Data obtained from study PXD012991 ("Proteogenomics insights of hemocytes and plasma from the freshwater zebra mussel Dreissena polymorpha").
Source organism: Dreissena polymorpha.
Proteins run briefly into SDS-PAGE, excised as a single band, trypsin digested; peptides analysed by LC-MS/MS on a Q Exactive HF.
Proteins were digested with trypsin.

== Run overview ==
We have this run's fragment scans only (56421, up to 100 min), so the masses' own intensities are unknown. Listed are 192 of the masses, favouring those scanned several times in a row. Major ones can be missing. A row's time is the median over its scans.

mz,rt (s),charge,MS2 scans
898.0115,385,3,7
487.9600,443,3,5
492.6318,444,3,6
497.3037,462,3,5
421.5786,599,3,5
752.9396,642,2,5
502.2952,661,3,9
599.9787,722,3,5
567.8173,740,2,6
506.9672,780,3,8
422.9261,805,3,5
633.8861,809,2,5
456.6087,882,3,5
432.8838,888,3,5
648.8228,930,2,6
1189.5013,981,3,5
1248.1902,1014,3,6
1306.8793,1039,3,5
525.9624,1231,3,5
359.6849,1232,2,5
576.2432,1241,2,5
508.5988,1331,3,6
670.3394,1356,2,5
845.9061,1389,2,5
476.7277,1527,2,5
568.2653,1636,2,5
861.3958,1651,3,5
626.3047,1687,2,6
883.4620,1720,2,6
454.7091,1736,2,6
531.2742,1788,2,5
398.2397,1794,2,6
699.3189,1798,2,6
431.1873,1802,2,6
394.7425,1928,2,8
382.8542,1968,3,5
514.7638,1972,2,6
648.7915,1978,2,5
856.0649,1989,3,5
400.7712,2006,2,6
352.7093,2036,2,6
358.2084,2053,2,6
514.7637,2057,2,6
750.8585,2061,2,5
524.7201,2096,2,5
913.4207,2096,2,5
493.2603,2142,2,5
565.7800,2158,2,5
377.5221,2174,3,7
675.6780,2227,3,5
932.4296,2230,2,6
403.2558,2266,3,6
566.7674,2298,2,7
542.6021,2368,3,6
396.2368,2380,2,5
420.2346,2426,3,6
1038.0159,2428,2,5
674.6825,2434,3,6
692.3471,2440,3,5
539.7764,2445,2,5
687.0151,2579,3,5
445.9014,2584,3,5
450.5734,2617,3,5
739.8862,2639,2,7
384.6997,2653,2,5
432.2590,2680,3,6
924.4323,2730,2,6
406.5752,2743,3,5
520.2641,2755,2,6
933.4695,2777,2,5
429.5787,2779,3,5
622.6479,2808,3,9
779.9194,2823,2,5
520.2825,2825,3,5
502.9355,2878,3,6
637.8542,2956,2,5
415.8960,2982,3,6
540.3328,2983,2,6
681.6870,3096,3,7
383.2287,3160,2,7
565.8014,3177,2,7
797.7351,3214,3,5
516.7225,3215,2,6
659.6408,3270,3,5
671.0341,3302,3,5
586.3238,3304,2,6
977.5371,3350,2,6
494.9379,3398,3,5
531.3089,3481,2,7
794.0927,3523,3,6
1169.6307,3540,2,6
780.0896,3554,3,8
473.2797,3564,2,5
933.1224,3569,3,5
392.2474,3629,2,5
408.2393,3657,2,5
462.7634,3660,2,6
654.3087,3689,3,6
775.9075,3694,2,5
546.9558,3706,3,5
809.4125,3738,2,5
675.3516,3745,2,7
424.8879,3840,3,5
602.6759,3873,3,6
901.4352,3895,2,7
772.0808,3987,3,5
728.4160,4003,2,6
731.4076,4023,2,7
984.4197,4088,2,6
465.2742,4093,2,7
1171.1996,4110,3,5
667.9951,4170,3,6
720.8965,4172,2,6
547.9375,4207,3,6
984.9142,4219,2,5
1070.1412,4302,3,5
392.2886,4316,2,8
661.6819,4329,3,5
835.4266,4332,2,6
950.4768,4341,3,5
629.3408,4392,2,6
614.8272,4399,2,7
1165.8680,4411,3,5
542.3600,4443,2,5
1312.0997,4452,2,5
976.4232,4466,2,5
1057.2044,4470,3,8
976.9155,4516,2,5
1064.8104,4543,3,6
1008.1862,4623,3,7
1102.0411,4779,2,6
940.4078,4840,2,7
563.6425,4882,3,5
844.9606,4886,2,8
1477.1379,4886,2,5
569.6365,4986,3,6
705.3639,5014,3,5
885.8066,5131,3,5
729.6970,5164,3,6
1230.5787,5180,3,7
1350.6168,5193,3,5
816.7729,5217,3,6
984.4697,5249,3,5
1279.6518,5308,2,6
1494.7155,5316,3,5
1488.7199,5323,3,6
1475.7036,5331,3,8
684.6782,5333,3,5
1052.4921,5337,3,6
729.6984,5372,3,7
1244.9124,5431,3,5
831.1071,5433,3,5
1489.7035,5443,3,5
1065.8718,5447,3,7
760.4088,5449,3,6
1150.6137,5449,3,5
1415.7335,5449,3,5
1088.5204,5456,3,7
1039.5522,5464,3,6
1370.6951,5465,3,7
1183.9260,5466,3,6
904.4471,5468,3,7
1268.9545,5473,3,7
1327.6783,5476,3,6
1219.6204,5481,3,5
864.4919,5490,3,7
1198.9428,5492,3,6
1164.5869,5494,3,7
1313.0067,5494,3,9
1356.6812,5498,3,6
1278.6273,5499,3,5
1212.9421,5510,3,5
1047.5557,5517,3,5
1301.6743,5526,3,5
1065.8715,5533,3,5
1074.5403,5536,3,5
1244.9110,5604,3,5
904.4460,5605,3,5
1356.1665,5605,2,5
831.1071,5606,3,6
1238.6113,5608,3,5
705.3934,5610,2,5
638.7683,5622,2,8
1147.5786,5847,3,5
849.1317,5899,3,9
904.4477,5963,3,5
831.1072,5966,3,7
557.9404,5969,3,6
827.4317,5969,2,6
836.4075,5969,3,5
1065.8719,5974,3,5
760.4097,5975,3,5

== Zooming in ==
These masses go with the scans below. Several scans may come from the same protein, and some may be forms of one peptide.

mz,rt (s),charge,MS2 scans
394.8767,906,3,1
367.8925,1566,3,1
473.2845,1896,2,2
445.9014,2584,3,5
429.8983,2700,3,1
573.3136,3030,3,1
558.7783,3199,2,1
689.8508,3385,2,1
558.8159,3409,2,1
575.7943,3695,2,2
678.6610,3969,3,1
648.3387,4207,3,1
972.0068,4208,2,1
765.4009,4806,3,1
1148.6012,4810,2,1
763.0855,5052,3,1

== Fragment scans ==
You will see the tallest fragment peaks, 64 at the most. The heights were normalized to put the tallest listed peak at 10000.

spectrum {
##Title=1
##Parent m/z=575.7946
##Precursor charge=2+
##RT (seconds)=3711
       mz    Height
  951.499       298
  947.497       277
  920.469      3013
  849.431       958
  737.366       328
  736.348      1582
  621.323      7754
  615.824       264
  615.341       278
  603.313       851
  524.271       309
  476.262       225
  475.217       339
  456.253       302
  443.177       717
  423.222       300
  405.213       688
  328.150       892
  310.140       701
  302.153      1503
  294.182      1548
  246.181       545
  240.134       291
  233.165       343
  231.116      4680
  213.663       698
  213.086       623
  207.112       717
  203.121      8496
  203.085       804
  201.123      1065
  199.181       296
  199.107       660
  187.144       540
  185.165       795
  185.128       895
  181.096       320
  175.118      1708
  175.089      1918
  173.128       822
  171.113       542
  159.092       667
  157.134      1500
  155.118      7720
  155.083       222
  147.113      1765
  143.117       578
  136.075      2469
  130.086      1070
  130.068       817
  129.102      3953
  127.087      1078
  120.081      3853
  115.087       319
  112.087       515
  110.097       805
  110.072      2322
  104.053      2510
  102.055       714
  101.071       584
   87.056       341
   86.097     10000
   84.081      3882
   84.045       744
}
Putative IDs:
  VMAIDPTEFK (prob. 0.99)
Annotation: 147.113 [y(1)]; 294.182 [y(2)]; 423.222 [y(3)]; 524.271 [y(4)]; 621.323 [y(5)]; 736.348 [y(6)]; 849.431 [y(7)]; 920.469 [y(8)]; 231.116 [b(2)]; 302.153 [b(3)]; 129.102 [y(1)-H2O]; 130.086 [y(1)-NH3]; 405.213 [y(3)-H2O]; 603.313 [y(5)-H2O]; 203.121 [a(2)]; 157.134 [int(AI-CO)]; 171.113 [int(PT-CO)]; 175.089 [int(MA-CO)]; 181.096 [int(PT-H2O)]; 185.128 [int(AI)]; 199.107 [int(PT)]; 203.085 [int(MA)]; 213.086 [int(DP)]; 310.140 [int(PTE-H2O)]; 328.150 [int(PTE)]; 443.177 [int(DPTE)]; 475.217 [int(PTEF)]; 84.045 [imm(E-H2O)]; 84.081 [imm(K-NH3)]; 86.097 [imm(L/I)]; 102.055 [imm(E)]; 104.053 [imm(M)]; 120.081 [imm(F)]

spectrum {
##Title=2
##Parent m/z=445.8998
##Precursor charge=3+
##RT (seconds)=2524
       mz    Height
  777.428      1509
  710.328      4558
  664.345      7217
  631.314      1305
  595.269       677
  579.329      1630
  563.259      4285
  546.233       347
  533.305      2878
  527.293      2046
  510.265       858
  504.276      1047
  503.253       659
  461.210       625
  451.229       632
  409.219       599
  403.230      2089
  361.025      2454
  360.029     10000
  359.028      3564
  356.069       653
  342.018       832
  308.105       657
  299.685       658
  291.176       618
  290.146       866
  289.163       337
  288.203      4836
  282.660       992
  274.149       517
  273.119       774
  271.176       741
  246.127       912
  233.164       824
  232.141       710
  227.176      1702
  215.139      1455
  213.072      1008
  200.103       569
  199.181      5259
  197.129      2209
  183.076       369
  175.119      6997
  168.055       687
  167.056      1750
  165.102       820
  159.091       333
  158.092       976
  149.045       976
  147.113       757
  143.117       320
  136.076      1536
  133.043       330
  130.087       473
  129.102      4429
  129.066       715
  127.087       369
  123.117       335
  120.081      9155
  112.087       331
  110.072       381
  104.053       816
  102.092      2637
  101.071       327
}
Putative IDs:
  IKGNNVFC[Carbamidomethyl]LDR (prob. 0.99)
Annotation: 175.119 [y(1)]; 290.146 [y(2)]; 403.230 [y(3)]; 563.259 [y(4)]; 710.328 [y(5)]; 527.293 [b(5)]; 158.092 [y(1)-NH3]; 273.119 [y(2)-NH3]; 546.233 [y(4)-NH3]; 510.265 [b(5)-NH3]; 112.087 [imm(R-NH3)]; 120.081 [imm(F)]; 133.043 [imm(C(cam))]

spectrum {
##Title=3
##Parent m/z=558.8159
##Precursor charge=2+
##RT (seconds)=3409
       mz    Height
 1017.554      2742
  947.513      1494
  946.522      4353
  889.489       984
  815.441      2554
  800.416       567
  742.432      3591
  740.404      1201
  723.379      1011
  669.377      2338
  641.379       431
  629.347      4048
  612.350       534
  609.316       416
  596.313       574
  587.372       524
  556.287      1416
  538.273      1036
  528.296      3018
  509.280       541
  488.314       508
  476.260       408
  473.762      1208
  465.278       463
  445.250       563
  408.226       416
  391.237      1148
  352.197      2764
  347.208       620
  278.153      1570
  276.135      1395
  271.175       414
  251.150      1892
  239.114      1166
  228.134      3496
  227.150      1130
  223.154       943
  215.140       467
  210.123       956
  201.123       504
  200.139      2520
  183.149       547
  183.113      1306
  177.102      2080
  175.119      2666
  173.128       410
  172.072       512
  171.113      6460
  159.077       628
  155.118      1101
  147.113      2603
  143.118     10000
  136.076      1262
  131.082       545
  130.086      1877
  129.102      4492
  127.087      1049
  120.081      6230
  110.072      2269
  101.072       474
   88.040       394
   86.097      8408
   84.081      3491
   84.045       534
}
Putative IDs:
  VAGFLTHLMK (prob. 0.99)
Annotation: 147.113 [y(1)]; 278.153 [y(2)]; 391.237 [y(3)]; 528.296 [y(4)]; 629.347 [y(5)]; 742.432 [y(6)]; 889.489 [y(7)]; 445.250 [y(7)++]; 946.522 [y(8)]; 473.762 [y(8)++]; 1017.554 [y(9)]; 509.280 [y(9)++]; 171.113 [b(2)]; 228.134 [b(3)]; 129.102 [y(1)-H2O]; 130.086 [y(1)-NH3]; 210.123 [b(3)-H2O]; 143.118 [a(2)]; 200.139 [a(3)]; 215.140 [int(LT)]; 223.154 [int(HL-CO)]; 239.114 [int(TH)]; 251.150 [int(HL)]; 276.135 [int(AGF)]; 352.197 [int(LTH)]; 465.278 [int(LTHL)]; 84.081 [imm(K-NH3)]; 86.097 [imm(L/I)]; 110.072 [imm(H)]; 120.081 [imm(F)]

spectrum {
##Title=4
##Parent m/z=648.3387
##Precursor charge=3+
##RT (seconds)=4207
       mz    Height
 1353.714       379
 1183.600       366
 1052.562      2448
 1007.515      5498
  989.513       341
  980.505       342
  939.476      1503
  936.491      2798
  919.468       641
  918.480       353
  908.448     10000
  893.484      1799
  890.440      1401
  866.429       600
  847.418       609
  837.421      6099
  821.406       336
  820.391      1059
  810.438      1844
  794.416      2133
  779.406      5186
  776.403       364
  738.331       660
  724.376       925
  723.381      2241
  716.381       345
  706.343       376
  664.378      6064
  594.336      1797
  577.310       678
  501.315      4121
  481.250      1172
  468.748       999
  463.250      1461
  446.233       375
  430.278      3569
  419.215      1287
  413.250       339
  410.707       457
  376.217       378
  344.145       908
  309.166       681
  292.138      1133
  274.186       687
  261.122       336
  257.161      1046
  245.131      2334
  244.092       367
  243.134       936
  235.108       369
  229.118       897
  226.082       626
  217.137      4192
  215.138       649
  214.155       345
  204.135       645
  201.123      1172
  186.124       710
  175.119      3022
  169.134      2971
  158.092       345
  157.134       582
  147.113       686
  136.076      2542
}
Putative IDs:
  K[Carbamyl]HTALENVVEDYAGVVR (prob. 0.75)
  [Carbamyl]-KHTALENVVEDYAGVVR (prob. 0.15)
Annotation (top candidate): 175.119 [y(1)]; 274.186 [y(2)]; 430.278 [y(4)]; 501.315 [y(5)]; 664.378 [y(6)]; 779.406 [y(7)]; 908.448 [y(8)]; 1007.515 [y(9)]; 309.166 [b(2)]; 481.250 [b(4)]; 594.336 [b(5)]; 723.381 [b(6)]; 837.421 [b(7)]; 419.215 [b(7)++]; 936.491 [b(8)]; 468.748 [b(8)++]; 158.092 [y(1)-NH3]; 257.161 [y(2)-NH3]; 413.250 [y(4)-NH3]; 890.440 [y(8)-H2O]; 989.513 [y(9)-H2O]; 292.138 [b(2)-NH3]; 577.310 [b(5)-NH3]; 820.391 [b(7)-NH3]; 918.480 [b(8)-H2O]; 919.468 [b(8)-NH3]; 201.123 [int(VE-CO)]; 215.138 [int(LE-CO)]; 226.082 [int(EN-H2O)]; 229.118 [int(VE)]; 235.108 [int(YA)]; 243.134 [int(LE)]; 244.092 [int(EN)]; 344.145 [int(VED)]; 136.076 [imm(Y)]

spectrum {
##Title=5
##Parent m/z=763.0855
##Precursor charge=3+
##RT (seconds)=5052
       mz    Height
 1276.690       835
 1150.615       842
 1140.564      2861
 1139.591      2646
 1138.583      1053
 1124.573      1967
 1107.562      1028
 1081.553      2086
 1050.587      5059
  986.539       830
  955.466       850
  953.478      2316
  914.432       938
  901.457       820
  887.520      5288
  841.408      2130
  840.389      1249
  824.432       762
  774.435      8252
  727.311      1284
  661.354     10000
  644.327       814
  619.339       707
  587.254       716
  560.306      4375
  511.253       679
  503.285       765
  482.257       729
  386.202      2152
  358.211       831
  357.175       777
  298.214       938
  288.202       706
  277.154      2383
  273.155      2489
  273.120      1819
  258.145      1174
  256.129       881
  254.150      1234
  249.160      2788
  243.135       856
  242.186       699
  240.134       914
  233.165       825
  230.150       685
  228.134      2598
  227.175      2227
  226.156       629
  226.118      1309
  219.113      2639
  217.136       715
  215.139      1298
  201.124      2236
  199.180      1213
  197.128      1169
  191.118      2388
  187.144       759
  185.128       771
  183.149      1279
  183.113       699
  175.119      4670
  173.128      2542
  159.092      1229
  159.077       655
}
Putative IDs:
  TK[Carbamyl]NFDKLSFLYLITGNLEK (prob. 0.35)
Annotation: 503.285 [y(4)]; 560.306 [y(5)]; 661.354 [y(6)]; 774.435 [y(7)]; 887.520 [y(8)]; 1050.587 [y(9)]; 273.155 [b(2)]; 1124.573 [b(9)]; 619.339 [b(10)++]; 258.145 [y(2)-H2O]; 644.327 [y(6)-NH3]; 256.129 [b(2)-NH3]; 1107.562 [b(9)-NH3]; 273.120 [int(TGN)]; 357.175 [int(NLE)]; 386.202 [int(ITGN)]; 511.253 [int(SFLY)]

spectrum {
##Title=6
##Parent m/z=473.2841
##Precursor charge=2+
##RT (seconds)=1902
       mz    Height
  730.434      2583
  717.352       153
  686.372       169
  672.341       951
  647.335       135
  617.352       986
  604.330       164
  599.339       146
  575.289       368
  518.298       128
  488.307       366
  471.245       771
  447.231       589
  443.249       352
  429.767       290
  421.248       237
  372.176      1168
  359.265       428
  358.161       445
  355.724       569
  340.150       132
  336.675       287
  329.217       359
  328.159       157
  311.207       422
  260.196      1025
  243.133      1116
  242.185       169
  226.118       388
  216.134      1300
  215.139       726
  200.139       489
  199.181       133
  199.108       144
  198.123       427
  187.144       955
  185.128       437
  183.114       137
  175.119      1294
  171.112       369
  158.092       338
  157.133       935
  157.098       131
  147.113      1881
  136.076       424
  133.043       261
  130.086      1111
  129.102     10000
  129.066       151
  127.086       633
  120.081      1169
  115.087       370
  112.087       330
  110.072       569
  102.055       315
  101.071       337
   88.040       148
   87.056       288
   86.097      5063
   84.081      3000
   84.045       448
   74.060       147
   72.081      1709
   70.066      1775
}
Putative IDs:
  SKLEEVLK (prob. 0.99)
Annotation: 147.113 [y(1)]; 260.196 [y(2)]; 359.265 [y(3)]; 488.307 [y(4)]; 617.352 [y(5)]; 730.434 [y(6)]; 429.767 [y(7)++]; 216.134 [b(2)]; 329.217 [b(3)]; 686.372 [b(6)]; 129.102 [y(1)-H2O]; 130.086 [y(1)-NH3]; 242.185 [y(2)-H2O]; 599.339 [y(5)-H2O]; 198.123 [b(2)-H2O]; 199.108 [b(2)-NH3]; 311.207 [b(3)-H2O]; 340.150 [int(EEV-H2O)]; 358.161 [int(EEV)]; 372.176 [int(LEE)]; 471.245 [int(LEEV)]; 72.081 [imm(V)]; 84.045 [imm(E-H2O)]; 84.081 [imm(K-NH3)]; 86.097 [imm(L/I)]; 102.055 [imm(E)]

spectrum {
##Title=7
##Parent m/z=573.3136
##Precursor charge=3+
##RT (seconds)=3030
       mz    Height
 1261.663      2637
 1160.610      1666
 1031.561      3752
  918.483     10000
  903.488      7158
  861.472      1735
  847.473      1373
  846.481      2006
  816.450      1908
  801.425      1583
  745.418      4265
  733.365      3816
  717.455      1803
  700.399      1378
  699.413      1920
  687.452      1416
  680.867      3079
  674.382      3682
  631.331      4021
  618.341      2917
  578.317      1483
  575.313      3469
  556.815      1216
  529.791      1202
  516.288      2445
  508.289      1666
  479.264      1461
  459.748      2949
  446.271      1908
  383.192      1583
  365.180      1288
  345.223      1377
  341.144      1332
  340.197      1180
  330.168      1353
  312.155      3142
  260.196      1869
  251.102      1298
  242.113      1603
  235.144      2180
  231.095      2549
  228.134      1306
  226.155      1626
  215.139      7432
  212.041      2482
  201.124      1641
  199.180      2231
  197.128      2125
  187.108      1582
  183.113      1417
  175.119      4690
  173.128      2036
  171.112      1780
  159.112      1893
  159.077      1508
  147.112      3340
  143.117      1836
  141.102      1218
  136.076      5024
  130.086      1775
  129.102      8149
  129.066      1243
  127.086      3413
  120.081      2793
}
Putative IDs:
  VSK[Carbamyl]VTEIGKDC[Carbamidomethyl]IGLR (prob. 0.90)
Annotation: 175.119 [y(1)]; 345.223 [y(3)]; 618.341 [y(5)]; 733.365 [y(6)]; 861.472 [y(7)]; 918.483 [y(8)]; 459.748 [y(8)++]; 1031.561 [y(9)]; 516.288 [y(9)++]; 1160.610 [y(10)]; 1261.663 [y(11)]; 631.331 [y(11)++]; 680.867 [y(12)++]; 187.108 [b(2)]; 801.425 [y(14)-NH3++]; 340.197 [b(3)-H2O]; 159.112 [a(2)]; 312.155 [int(VTE-H2O)]; 330.168 [int(VTE)]

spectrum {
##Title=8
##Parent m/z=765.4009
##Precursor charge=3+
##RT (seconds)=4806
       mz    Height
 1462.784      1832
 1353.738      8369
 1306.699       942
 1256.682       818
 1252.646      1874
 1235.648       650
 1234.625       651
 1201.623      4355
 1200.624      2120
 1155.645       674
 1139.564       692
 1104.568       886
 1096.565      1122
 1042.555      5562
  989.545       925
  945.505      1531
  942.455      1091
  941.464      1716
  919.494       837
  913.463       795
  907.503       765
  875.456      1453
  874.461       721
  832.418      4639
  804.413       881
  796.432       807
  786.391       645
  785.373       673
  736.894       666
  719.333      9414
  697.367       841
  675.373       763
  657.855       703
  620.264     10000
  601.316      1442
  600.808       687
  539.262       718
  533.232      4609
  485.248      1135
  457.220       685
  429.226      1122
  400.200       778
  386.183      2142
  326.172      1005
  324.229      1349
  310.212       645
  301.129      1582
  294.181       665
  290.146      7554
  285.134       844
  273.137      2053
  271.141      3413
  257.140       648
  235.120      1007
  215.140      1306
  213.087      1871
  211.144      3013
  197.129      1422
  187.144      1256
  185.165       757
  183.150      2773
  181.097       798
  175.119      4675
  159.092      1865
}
Putative IDs:
  GVNWVTFHPTLPLIVSGADDR (prob. 0.99)
Annotation: 175.119 [y(1)]; 290.146 [y(2)]; 533.232 [y(5)]; 620.264 [y(6)]; 719.333 [y(7)]; 832.418 [y(8)]; 945.505 [y(9)]; 1042.555 [y(10)]; 1155.645 [y(11)]; 1256.682 [y(12)]; 1353.738 [y(13)]; 919.494 [y(17)++]; 271.141 [b(3)]; 457.220 [b(4)]; 941.464 [b(8)]; 1139.564 [b(10)]; 1252.646 [b(11)]; 1462.784 [b(13)]; 736.894 [y(14)-H2O++]; 539.262 [b(5)-NH3]; 786.391 [b(7)-H2O]; 429.226 [a(4)]; 913.463 [a(8)]; 183.150 [int(LP-CO)]; 187.144 [int(TL-CO)]; 197.129 [int(TL-H2O)]; 211.144 [int(LP)]; 215.140 [int(TL)]; 235.120 [int(HP)]; 257.140 [int(FH-CO)]; 273.137 [int(NW-CO)]; 285.134 [int(FH)]; 301.129 [int(NW)]; 324.229 [int(LPL)]; 386.183 [int(TFH)]; 400.200 [int(VNW)]; 485.248 [int(VTFH)]; 159.092 [imm(W)]

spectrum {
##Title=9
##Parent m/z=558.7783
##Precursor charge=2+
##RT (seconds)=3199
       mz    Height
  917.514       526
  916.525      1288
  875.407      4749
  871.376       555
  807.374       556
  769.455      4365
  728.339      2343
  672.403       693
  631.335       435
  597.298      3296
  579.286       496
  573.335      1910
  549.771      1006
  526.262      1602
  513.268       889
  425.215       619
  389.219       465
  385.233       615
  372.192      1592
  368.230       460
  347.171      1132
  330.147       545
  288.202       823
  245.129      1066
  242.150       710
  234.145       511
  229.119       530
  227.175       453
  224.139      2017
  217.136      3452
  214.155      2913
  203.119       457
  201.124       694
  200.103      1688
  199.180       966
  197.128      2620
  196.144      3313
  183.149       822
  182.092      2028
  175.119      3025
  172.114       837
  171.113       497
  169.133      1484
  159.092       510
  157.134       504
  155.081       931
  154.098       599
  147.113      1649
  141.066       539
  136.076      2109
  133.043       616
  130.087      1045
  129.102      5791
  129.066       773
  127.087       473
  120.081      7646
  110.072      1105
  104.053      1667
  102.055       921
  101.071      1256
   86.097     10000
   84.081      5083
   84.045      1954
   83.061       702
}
Putative IDs:
  QLFMATYSR (prob. 0.99)
Annotation: 175.119 [y(1)]; 425.215 [y(3)]; 526.262 [y(4)]; 597.298 [y(5)]; 728.339 [y(6)]; 875.407 [y(7)]; 242.150 [b(2)]; 389.219 [b(3)]; 579.286 [y(5)-H2O]; 224.139 [b(2)-H2O]; 372.192 [b(3)-NH3]; 101.071 [a(1)]; 214.155 [a(2)]; 549.771 [precursor-H2O++]; 84.045 [imm(Q-NH3)]; 86.097 [imm(L/I)]; 104.053 [imm(M)]; 120.081 [imm(F)]; 136.076 [imm(Y)]

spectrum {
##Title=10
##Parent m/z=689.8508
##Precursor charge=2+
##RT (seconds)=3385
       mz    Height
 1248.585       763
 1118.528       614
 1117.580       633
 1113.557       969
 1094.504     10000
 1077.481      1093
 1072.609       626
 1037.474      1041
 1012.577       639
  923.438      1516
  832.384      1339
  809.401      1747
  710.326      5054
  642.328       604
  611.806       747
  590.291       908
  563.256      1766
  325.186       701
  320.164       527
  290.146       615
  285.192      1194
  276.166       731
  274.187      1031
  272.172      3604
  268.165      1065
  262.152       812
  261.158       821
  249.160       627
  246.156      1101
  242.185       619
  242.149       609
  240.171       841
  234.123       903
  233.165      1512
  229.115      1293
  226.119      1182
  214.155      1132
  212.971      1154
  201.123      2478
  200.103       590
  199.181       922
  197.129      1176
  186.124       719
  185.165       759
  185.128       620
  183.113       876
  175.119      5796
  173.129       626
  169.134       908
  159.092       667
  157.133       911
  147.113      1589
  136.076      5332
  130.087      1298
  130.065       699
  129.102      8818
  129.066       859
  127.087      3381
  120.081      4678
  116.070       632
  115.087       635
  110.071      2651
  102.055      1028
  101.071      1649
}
Putative IDs:
  IK[Carbamyl]GNNVFC[Carbamidomethyl]LDR (prob. 0.45)
  [Carbamyl]-IKGNNVFC[Carbamidomethyl]LDR (prob. 0.40)
Annotation (top candidate): 175.119 [y(1)]; 290.146 [y(2)]; 563.256 [y(4)]; 710.326 [y(5)]; 809.401 [y(6)]; 923.438 [y(7)]; 1037.474 [y(8)]; 1094.504 [y(9)]; 285.192 [b(2)]; 1077.481 [y(9)-NH3]; 1248.585 [y(10)-NH3]; 268.165 [b(2)-NH3]; 325.186 [b(3)-NH3]; 120.081 [imm(F)]

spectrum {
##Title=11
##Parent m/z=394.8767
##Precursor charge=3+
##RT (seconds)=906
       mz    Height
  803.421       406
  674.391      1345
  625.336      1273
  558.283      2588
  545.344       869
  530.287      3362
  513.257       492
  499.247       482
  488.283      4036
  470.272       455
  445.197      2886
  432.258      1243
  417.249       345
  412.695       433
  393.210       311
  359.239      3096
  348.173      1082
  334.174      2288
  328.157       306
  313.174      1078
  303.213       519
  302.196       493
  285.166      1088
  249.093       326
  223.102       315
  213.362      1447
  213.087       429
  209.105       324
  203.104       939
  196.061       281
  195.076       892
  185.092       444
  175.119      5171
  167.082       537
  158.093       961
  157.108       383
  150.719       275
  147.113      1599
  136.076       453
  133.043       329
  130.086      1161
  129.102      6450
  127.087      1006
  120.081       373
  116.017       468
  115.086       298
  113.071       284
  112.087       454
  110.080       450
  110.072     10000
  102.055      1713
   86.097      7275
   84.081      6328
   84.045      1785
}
Putative IDs:
  RQC[Carbamidomethyl]LHEALR (prob. 0.99)
Annotation: 175.119 [y(1)]; 359.239 [y(3)]; 488.283 [y(4)]; 625.336 [y(5)]; 313.174 [y(5)++]; 285.166 [b(2)]; 445.197 [b(3)]; 223.102 [b(3)++]; 558.283 [b(4)]; 348.173 [b(5)++]; 412.695 [b(6)++]; 157.108 [y(1)-H2O]; 158.093 [y(1)-NH3]; 470.272 [y(4)-H2O]; 530.287 [a(4)]; 84.045 [imm(E-H2O)]; 86.097 [imm(L/I)]; 102.055 [imm(E)]; 110.072 [imm(H)]; 112.087 [imm(R-NH3)]; 133.043 [imm(C(cam))]

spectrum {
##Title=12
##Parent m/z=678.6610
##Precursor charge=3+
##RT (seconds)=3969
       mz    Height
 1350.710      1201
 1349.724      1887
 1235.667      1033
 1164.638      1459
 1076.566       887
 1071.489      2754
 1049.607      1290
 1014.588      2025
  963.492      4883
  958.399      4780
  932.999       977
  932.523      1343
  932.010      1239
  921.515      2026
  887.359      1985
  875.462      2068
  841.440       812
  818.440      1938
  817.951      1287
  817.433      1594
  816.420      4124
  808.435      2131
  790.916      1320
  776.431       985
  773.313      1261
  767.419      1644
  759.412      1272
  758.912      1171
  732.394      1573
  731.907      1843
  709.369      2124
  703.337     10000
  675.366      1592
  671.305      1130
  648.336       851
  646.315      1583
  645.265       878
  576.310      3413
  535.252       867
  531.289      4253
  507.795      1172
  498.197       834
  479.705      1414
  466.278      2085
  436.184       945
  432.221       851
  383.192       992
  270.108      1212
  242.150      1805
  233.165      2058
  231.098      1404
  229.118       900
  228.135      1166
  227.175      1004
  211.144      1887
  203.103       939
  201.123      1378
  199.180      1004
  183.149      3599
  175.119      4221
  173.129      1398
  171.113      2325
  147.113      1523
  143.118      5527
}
Putative IDs:
  DTSGHFQNALFLGDVQER (prob. 0.99)
Annotation: 175.119 [y(1)]; 432.221 [y(3)]; 531.289 [y(4)]; 646.315 [y(5)]; 703.337 [y(6)]; 816.420 [y(7)]; 963.492 [y(8)]; 1076.566 [y(9)]; 498.197 [b(5)]; 645.265 [b(6)]; 773.313 [b(7)]; 887.359 [b(8)]; 958.399 [b(9)]; 479.705 [b(9)++]; 1071.489 [b(10)]
Apparently also in the isolation window: GILDTAINADKIVQDKYR (3+), giving 171.113 [b(2)]; 466.278 [y(3)]; 808.435 [y(6)]; 921.515 [y(7)]; 1049.607 [y(8)]; 1164.638 [y(9)]; 1235.667 [y(10)]; 1349.724 [y(11)]

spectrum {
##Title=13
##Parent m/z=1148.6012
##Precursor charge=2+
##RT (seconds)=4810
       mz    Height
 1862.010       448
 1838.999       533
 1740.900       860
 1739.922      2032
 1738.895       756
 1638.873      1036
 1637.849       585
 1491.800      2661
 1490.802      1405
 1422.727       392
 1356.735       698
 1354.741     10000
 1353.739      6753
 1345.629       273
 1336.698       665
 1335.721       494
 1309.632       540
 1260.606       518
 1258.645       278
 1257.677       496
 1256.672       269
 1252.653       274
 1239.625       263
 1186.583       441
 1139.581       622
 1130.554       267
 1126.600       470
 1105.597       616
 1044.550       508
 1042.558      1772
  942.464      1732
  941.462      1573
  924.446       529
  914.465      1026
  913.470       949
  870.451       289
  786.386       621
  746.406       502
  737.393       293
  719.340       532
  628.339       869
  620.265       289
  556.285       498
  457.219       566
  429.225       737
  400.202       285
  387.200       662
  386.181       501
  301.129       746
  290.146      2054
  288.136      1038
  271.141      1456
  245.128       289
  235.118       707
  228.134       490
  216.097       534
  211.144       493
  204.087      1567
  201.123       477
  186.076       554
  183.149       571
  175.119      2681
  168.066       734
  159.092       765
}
Putative IDs:
  GVNWVTFHPTLPLIVSGADDR with an M+2 precursor (prob. 0.99)
Annotation: 175.119 [y(1)]; 290.146 [y(2)]; 620.265 [y(6)]; 719.340 [y(7)]; 1042.558 [y(10)]; 1256.672 [y(12)]; 1353.739 [y(13)]; 1490.802 [y(14)]; 1637.849 [y(15)]; 1738.895 [y(16)]; 271.141 [b(3)]; 457.219 [b(4)]; 556.285 [b(5)]; 941.462 [b(8)]; 1139.581 [b(10)]; 1252.653 [b(11)]; 1335.721 [y(13)-H2O]; 1336.698 [y(13)-NH3]; 737.393 [y(14)-NH3++]; 786.386 [b(7)-H2O]; 924.446 [b(8)-NH3]; 429.225 [a(4)]; 913.470 [a(8)]; 216.097 [int(SGA)]; 386.181 [int(TFH)]; 159.092 [imm(W)]; 914.465 [a(8) iso1]; 942.464 [b(8) iso1]; 1257.677 [y(12) iso1]; 1354.741 [y(13) iso1]; 1491.800 [y(14) iso1]

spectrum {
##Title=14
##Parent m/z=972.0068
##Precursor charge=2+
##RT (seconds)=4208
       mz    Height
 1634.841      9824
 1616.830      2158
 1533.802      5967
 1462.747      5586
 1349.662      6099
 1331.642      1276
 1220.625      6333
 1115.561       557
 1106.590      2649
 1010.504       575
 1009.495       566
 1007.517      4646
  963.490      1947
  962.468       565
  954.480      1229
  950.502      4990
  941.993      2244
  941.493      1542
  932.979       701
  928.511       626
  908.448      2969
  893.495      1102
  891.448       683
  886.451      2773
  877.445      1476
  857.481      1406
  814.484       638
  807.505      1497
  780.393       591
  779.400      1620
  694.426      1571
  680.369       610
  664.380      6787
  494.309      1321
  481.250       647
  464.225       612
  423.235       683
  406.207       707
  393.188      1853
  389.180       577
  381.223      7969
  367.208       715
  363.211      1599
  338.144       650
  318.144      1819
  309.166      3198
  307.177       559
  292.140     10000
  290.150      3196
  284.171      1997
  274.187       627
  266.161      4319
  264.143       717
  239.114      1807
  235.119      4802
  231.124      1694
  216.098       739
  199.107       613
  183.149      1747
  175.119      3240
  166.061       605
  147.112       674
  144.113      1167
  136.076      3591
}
Putative IDs:
  K[Carbamyl]HTALENVVEDYAGVVR (prob. 0.85)
Annotation: 175.119 [y(1)]; 274.187 [y(2)]; 664.380 [y(6)]; 779.400 [y(7)]; 908.448 [y(8)]; 1007.517 [y(9)]; 1106.590 [y(10)]; 1220.625 [y(11)]; 1349.662 [y(12)]; 1462.747 [y(13)]; 1533.802 [y(14)]; 1634.841 [y(15)]; 886.451 [y(16)++]; 309.166 [b(2)]; 481.250 [b(4)]; 1331.642 [y(12)-H2O]; 1616.830 [y(15)-H2O]; 877.445 [y(16)-H2O++]; 292.140 [b(2)-NH3]; 393.188 [b(3)-NH3]; 464.225 [b(4)-NH3]; 144.113 [a(1)]; 963.490 [precursor-NH3++]; 239.114 [int(HT)]; 423.235 [int(HTAL)]; 136.076 [imm(Y)]

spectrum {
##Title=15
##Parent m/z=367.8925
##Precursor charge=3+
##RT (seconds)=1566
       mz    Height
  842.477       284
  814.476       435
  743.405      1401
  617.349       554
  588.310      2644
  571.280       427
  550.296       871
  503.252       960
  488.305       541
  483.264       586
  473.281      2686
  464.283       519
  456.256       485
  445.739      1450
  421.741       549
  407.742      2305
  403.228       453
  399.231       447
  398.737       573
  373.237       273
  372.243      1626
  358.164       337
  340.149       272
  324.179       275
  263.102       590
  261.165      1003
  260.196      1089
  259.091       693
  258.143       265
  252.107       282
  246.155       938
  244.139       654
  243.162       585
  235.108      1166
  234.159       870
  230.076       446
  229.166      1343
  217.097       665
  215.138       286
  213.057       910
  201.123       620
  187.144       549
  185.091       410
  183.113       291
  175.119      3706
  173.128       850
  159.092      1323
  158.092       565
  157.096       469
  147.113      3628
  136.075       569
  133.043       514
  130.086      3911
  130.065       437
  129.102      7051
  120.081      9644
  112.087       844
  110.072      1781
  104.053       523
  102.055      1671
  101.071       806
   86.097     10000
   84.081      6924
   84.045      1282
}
Compared with scan 6, this peptide measures about 156.10 Da heavier. Recurring here: scan 6's y(1), y(2), y(4) and y(5). Shifted by that mass: scan 6's b(2) to 372.243 (b(3) here), b(6) to 842.477 (b(7) here).
Putative IDs:
  RSKLEEVLK (prob. 0.99)
Annotation: 147.113 [y(1)]; 260.196 [y(2)]; 488.305 [y(4)]; 617.349 [y(5)]; 473.281 [y(8)++]; 244.139 [b(2)]; 372.243 [b(3)]; 243.162 [b(4)++]; 743.405 [b(6)]; 842.477 [b(7)]; 421.741 [b(7)++]; 129.102 [y(1)-H2O]; 130.086 [y(1)-NH3]; 464.283 [y(8)-H2O++]; 234.159 [b(4)-H2O++]; 814.476 [a(7)]; 84.045 [imm(E-H2O)]; 84.081 [imm(K-NH3)]; 86.097 [imm(L/I)]; 102.055 [imm(E)]; 112.087 [imm(R-NH3)]

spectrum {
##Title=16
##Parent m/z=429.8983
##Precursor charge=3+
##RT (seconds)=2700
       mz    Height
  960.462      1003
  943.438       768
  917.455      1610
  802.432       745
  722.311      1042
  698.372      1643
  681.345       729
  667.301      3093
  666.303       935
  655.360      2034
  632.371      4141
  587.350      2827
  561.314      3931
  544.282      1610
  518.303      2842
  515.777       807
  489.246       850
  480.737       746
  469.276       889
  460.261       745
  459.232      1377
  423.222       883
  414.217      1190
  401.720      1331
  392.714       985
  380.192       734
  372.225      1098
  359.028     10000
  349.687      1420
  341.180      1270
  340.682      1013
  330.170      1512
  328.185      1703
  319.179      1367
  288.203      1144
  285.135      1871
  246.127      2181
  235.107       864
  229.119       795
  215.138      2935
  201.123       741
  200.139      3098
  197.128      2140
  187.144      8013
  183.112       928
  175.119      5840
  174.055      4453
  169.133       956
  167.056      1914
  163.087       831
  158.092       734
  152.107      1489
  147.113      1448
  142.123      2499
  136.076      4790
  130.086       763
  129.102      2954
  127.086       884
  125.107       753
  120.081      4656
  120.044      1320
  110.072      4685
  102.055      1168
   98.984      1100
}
Putative IDs:
  LTLDFHTNK[Carbamyl]R (prob. 0.90)
Annotation: 175.119 [y(1)]; 460.261 [y(3)]; 561.314 [y(4)]; 698.372 [y(5)]; 349.687 [y(5)++]; 423.222 [y(6)++]; 960.462 [y(7)]; 480.737 [y(7)++]; 215.138 [b(2)]; 158.092 [y(1)-NH3]; 544.282 [y(4)-NH3]; 681.345 [y(5)-NH3]; 340.682 [y(5)-H2O++]; 414.217 [y(6)-H2O++]; 943.438 [y(7)-NH3]; 197.128 [b(2)-H2O]; 187.144 [a(2)]; 110.072 [imm(H)]; 120.081 [imm(F)]

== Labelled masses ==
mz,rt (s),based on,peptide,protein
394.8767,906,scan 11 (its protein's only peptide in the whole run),RQC[Carbamidomethyl]LHEALR,Nucleoporin Nup133/Nup155-like C-terminal domain-containing protein (A0A9D4BKB7) (rests on one peptide)
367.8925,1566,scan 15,RSKLEEVLK,Uncharacterized protein (A0A9D4KAP8)
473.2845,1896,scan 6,SKLEEVLK,Uncharacterized protein (A0A9D4KAP8)
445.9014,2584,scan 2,IKGNNVFC[Carbamidomethyl]LDR,Coatomer subunit alpha (A0A9D4ENX9)
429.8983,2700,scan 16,LTLDFHTNK[Carbamyl]R,Small ribosomal subunit protein eS17 (A0A9D4QQB1)
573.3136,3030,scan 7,VSK[Carbamyl]VTEIGKDC[Carbamidomethyl]IGLR,Coatomer subunit alpha (A0A9D4ENX9)
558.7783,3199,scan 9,QLFMATYSR,Coatomer subunit alpha (A0A9D4ENX9)
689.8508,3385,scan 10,IK[Carbamyl]GNNVFC[Carbamidomethyl]LDR (site uncertain),Coatomer subunit alpha (A0A9D4ENX9)
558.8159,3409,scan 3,VAGFLTHLMK,Small ribosomal subunit protein eS17 (A0A9D4QQB1)
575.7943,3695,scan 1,VMAIDPTEFK,Coatomer subunit alpha (A0A9D4ENX9)
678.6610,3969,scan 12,DTSGHFQNALFLGDVQER,Coatomer subunit alpha (A0A9D4ENX9)
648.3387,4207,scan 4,K[Carbamyl]HTALENVVEDYAGVVR (site uncertain),Uncharacterized protein (A0A9D4KAP8)
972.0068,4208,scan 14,K[Carbamyl]HTALENVVEDYAGVVR,Uncharacterized protein (A0A9D4KAP8)
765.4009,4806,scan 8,GVNWVTFHPTLPLIVSGADDR,Coatomer subunit alpha (A0A9D4ENX9)
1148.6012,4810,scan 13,GVNWVTFHPTLPLIVSGADDR with an M+2 precursor,Coatomer subunit alpha (A0A9D4ENX9)
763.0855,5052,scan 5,TK[Carbamyl]NFDKLSFLYLITGNLEK (only a guess),"Coatomer subunit alpha (A0A9D4ENX9), if the peptide is right"

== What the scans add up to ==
- Scans 1, 2, 7, 8, 9, 10, 12 and 13: 6 peptides of Coatomer subunit alpha (DPMN_160863, A0A9D4ENX9). These scans cover residues 271-291, 638-648, 654-663, 793-810, 1018-1026 and 1264-1278 of its 1285 residues. Scan 5 may belong here too.
- Scans 3 and 16: 2 peptides of Small ribosomal subunit protein eS17 (DPMN_113043, A0A9D4QQB1). These scans cover residues 24-33 and 50-59 of its 146 residues.
- Scans 4, 6, 14 and 15: 3 peptides of Uncharacterized protein (DPMN_109506, A0A9D4KAP8). These scans cover residues 49-65 and 127-135 of its 183 residues.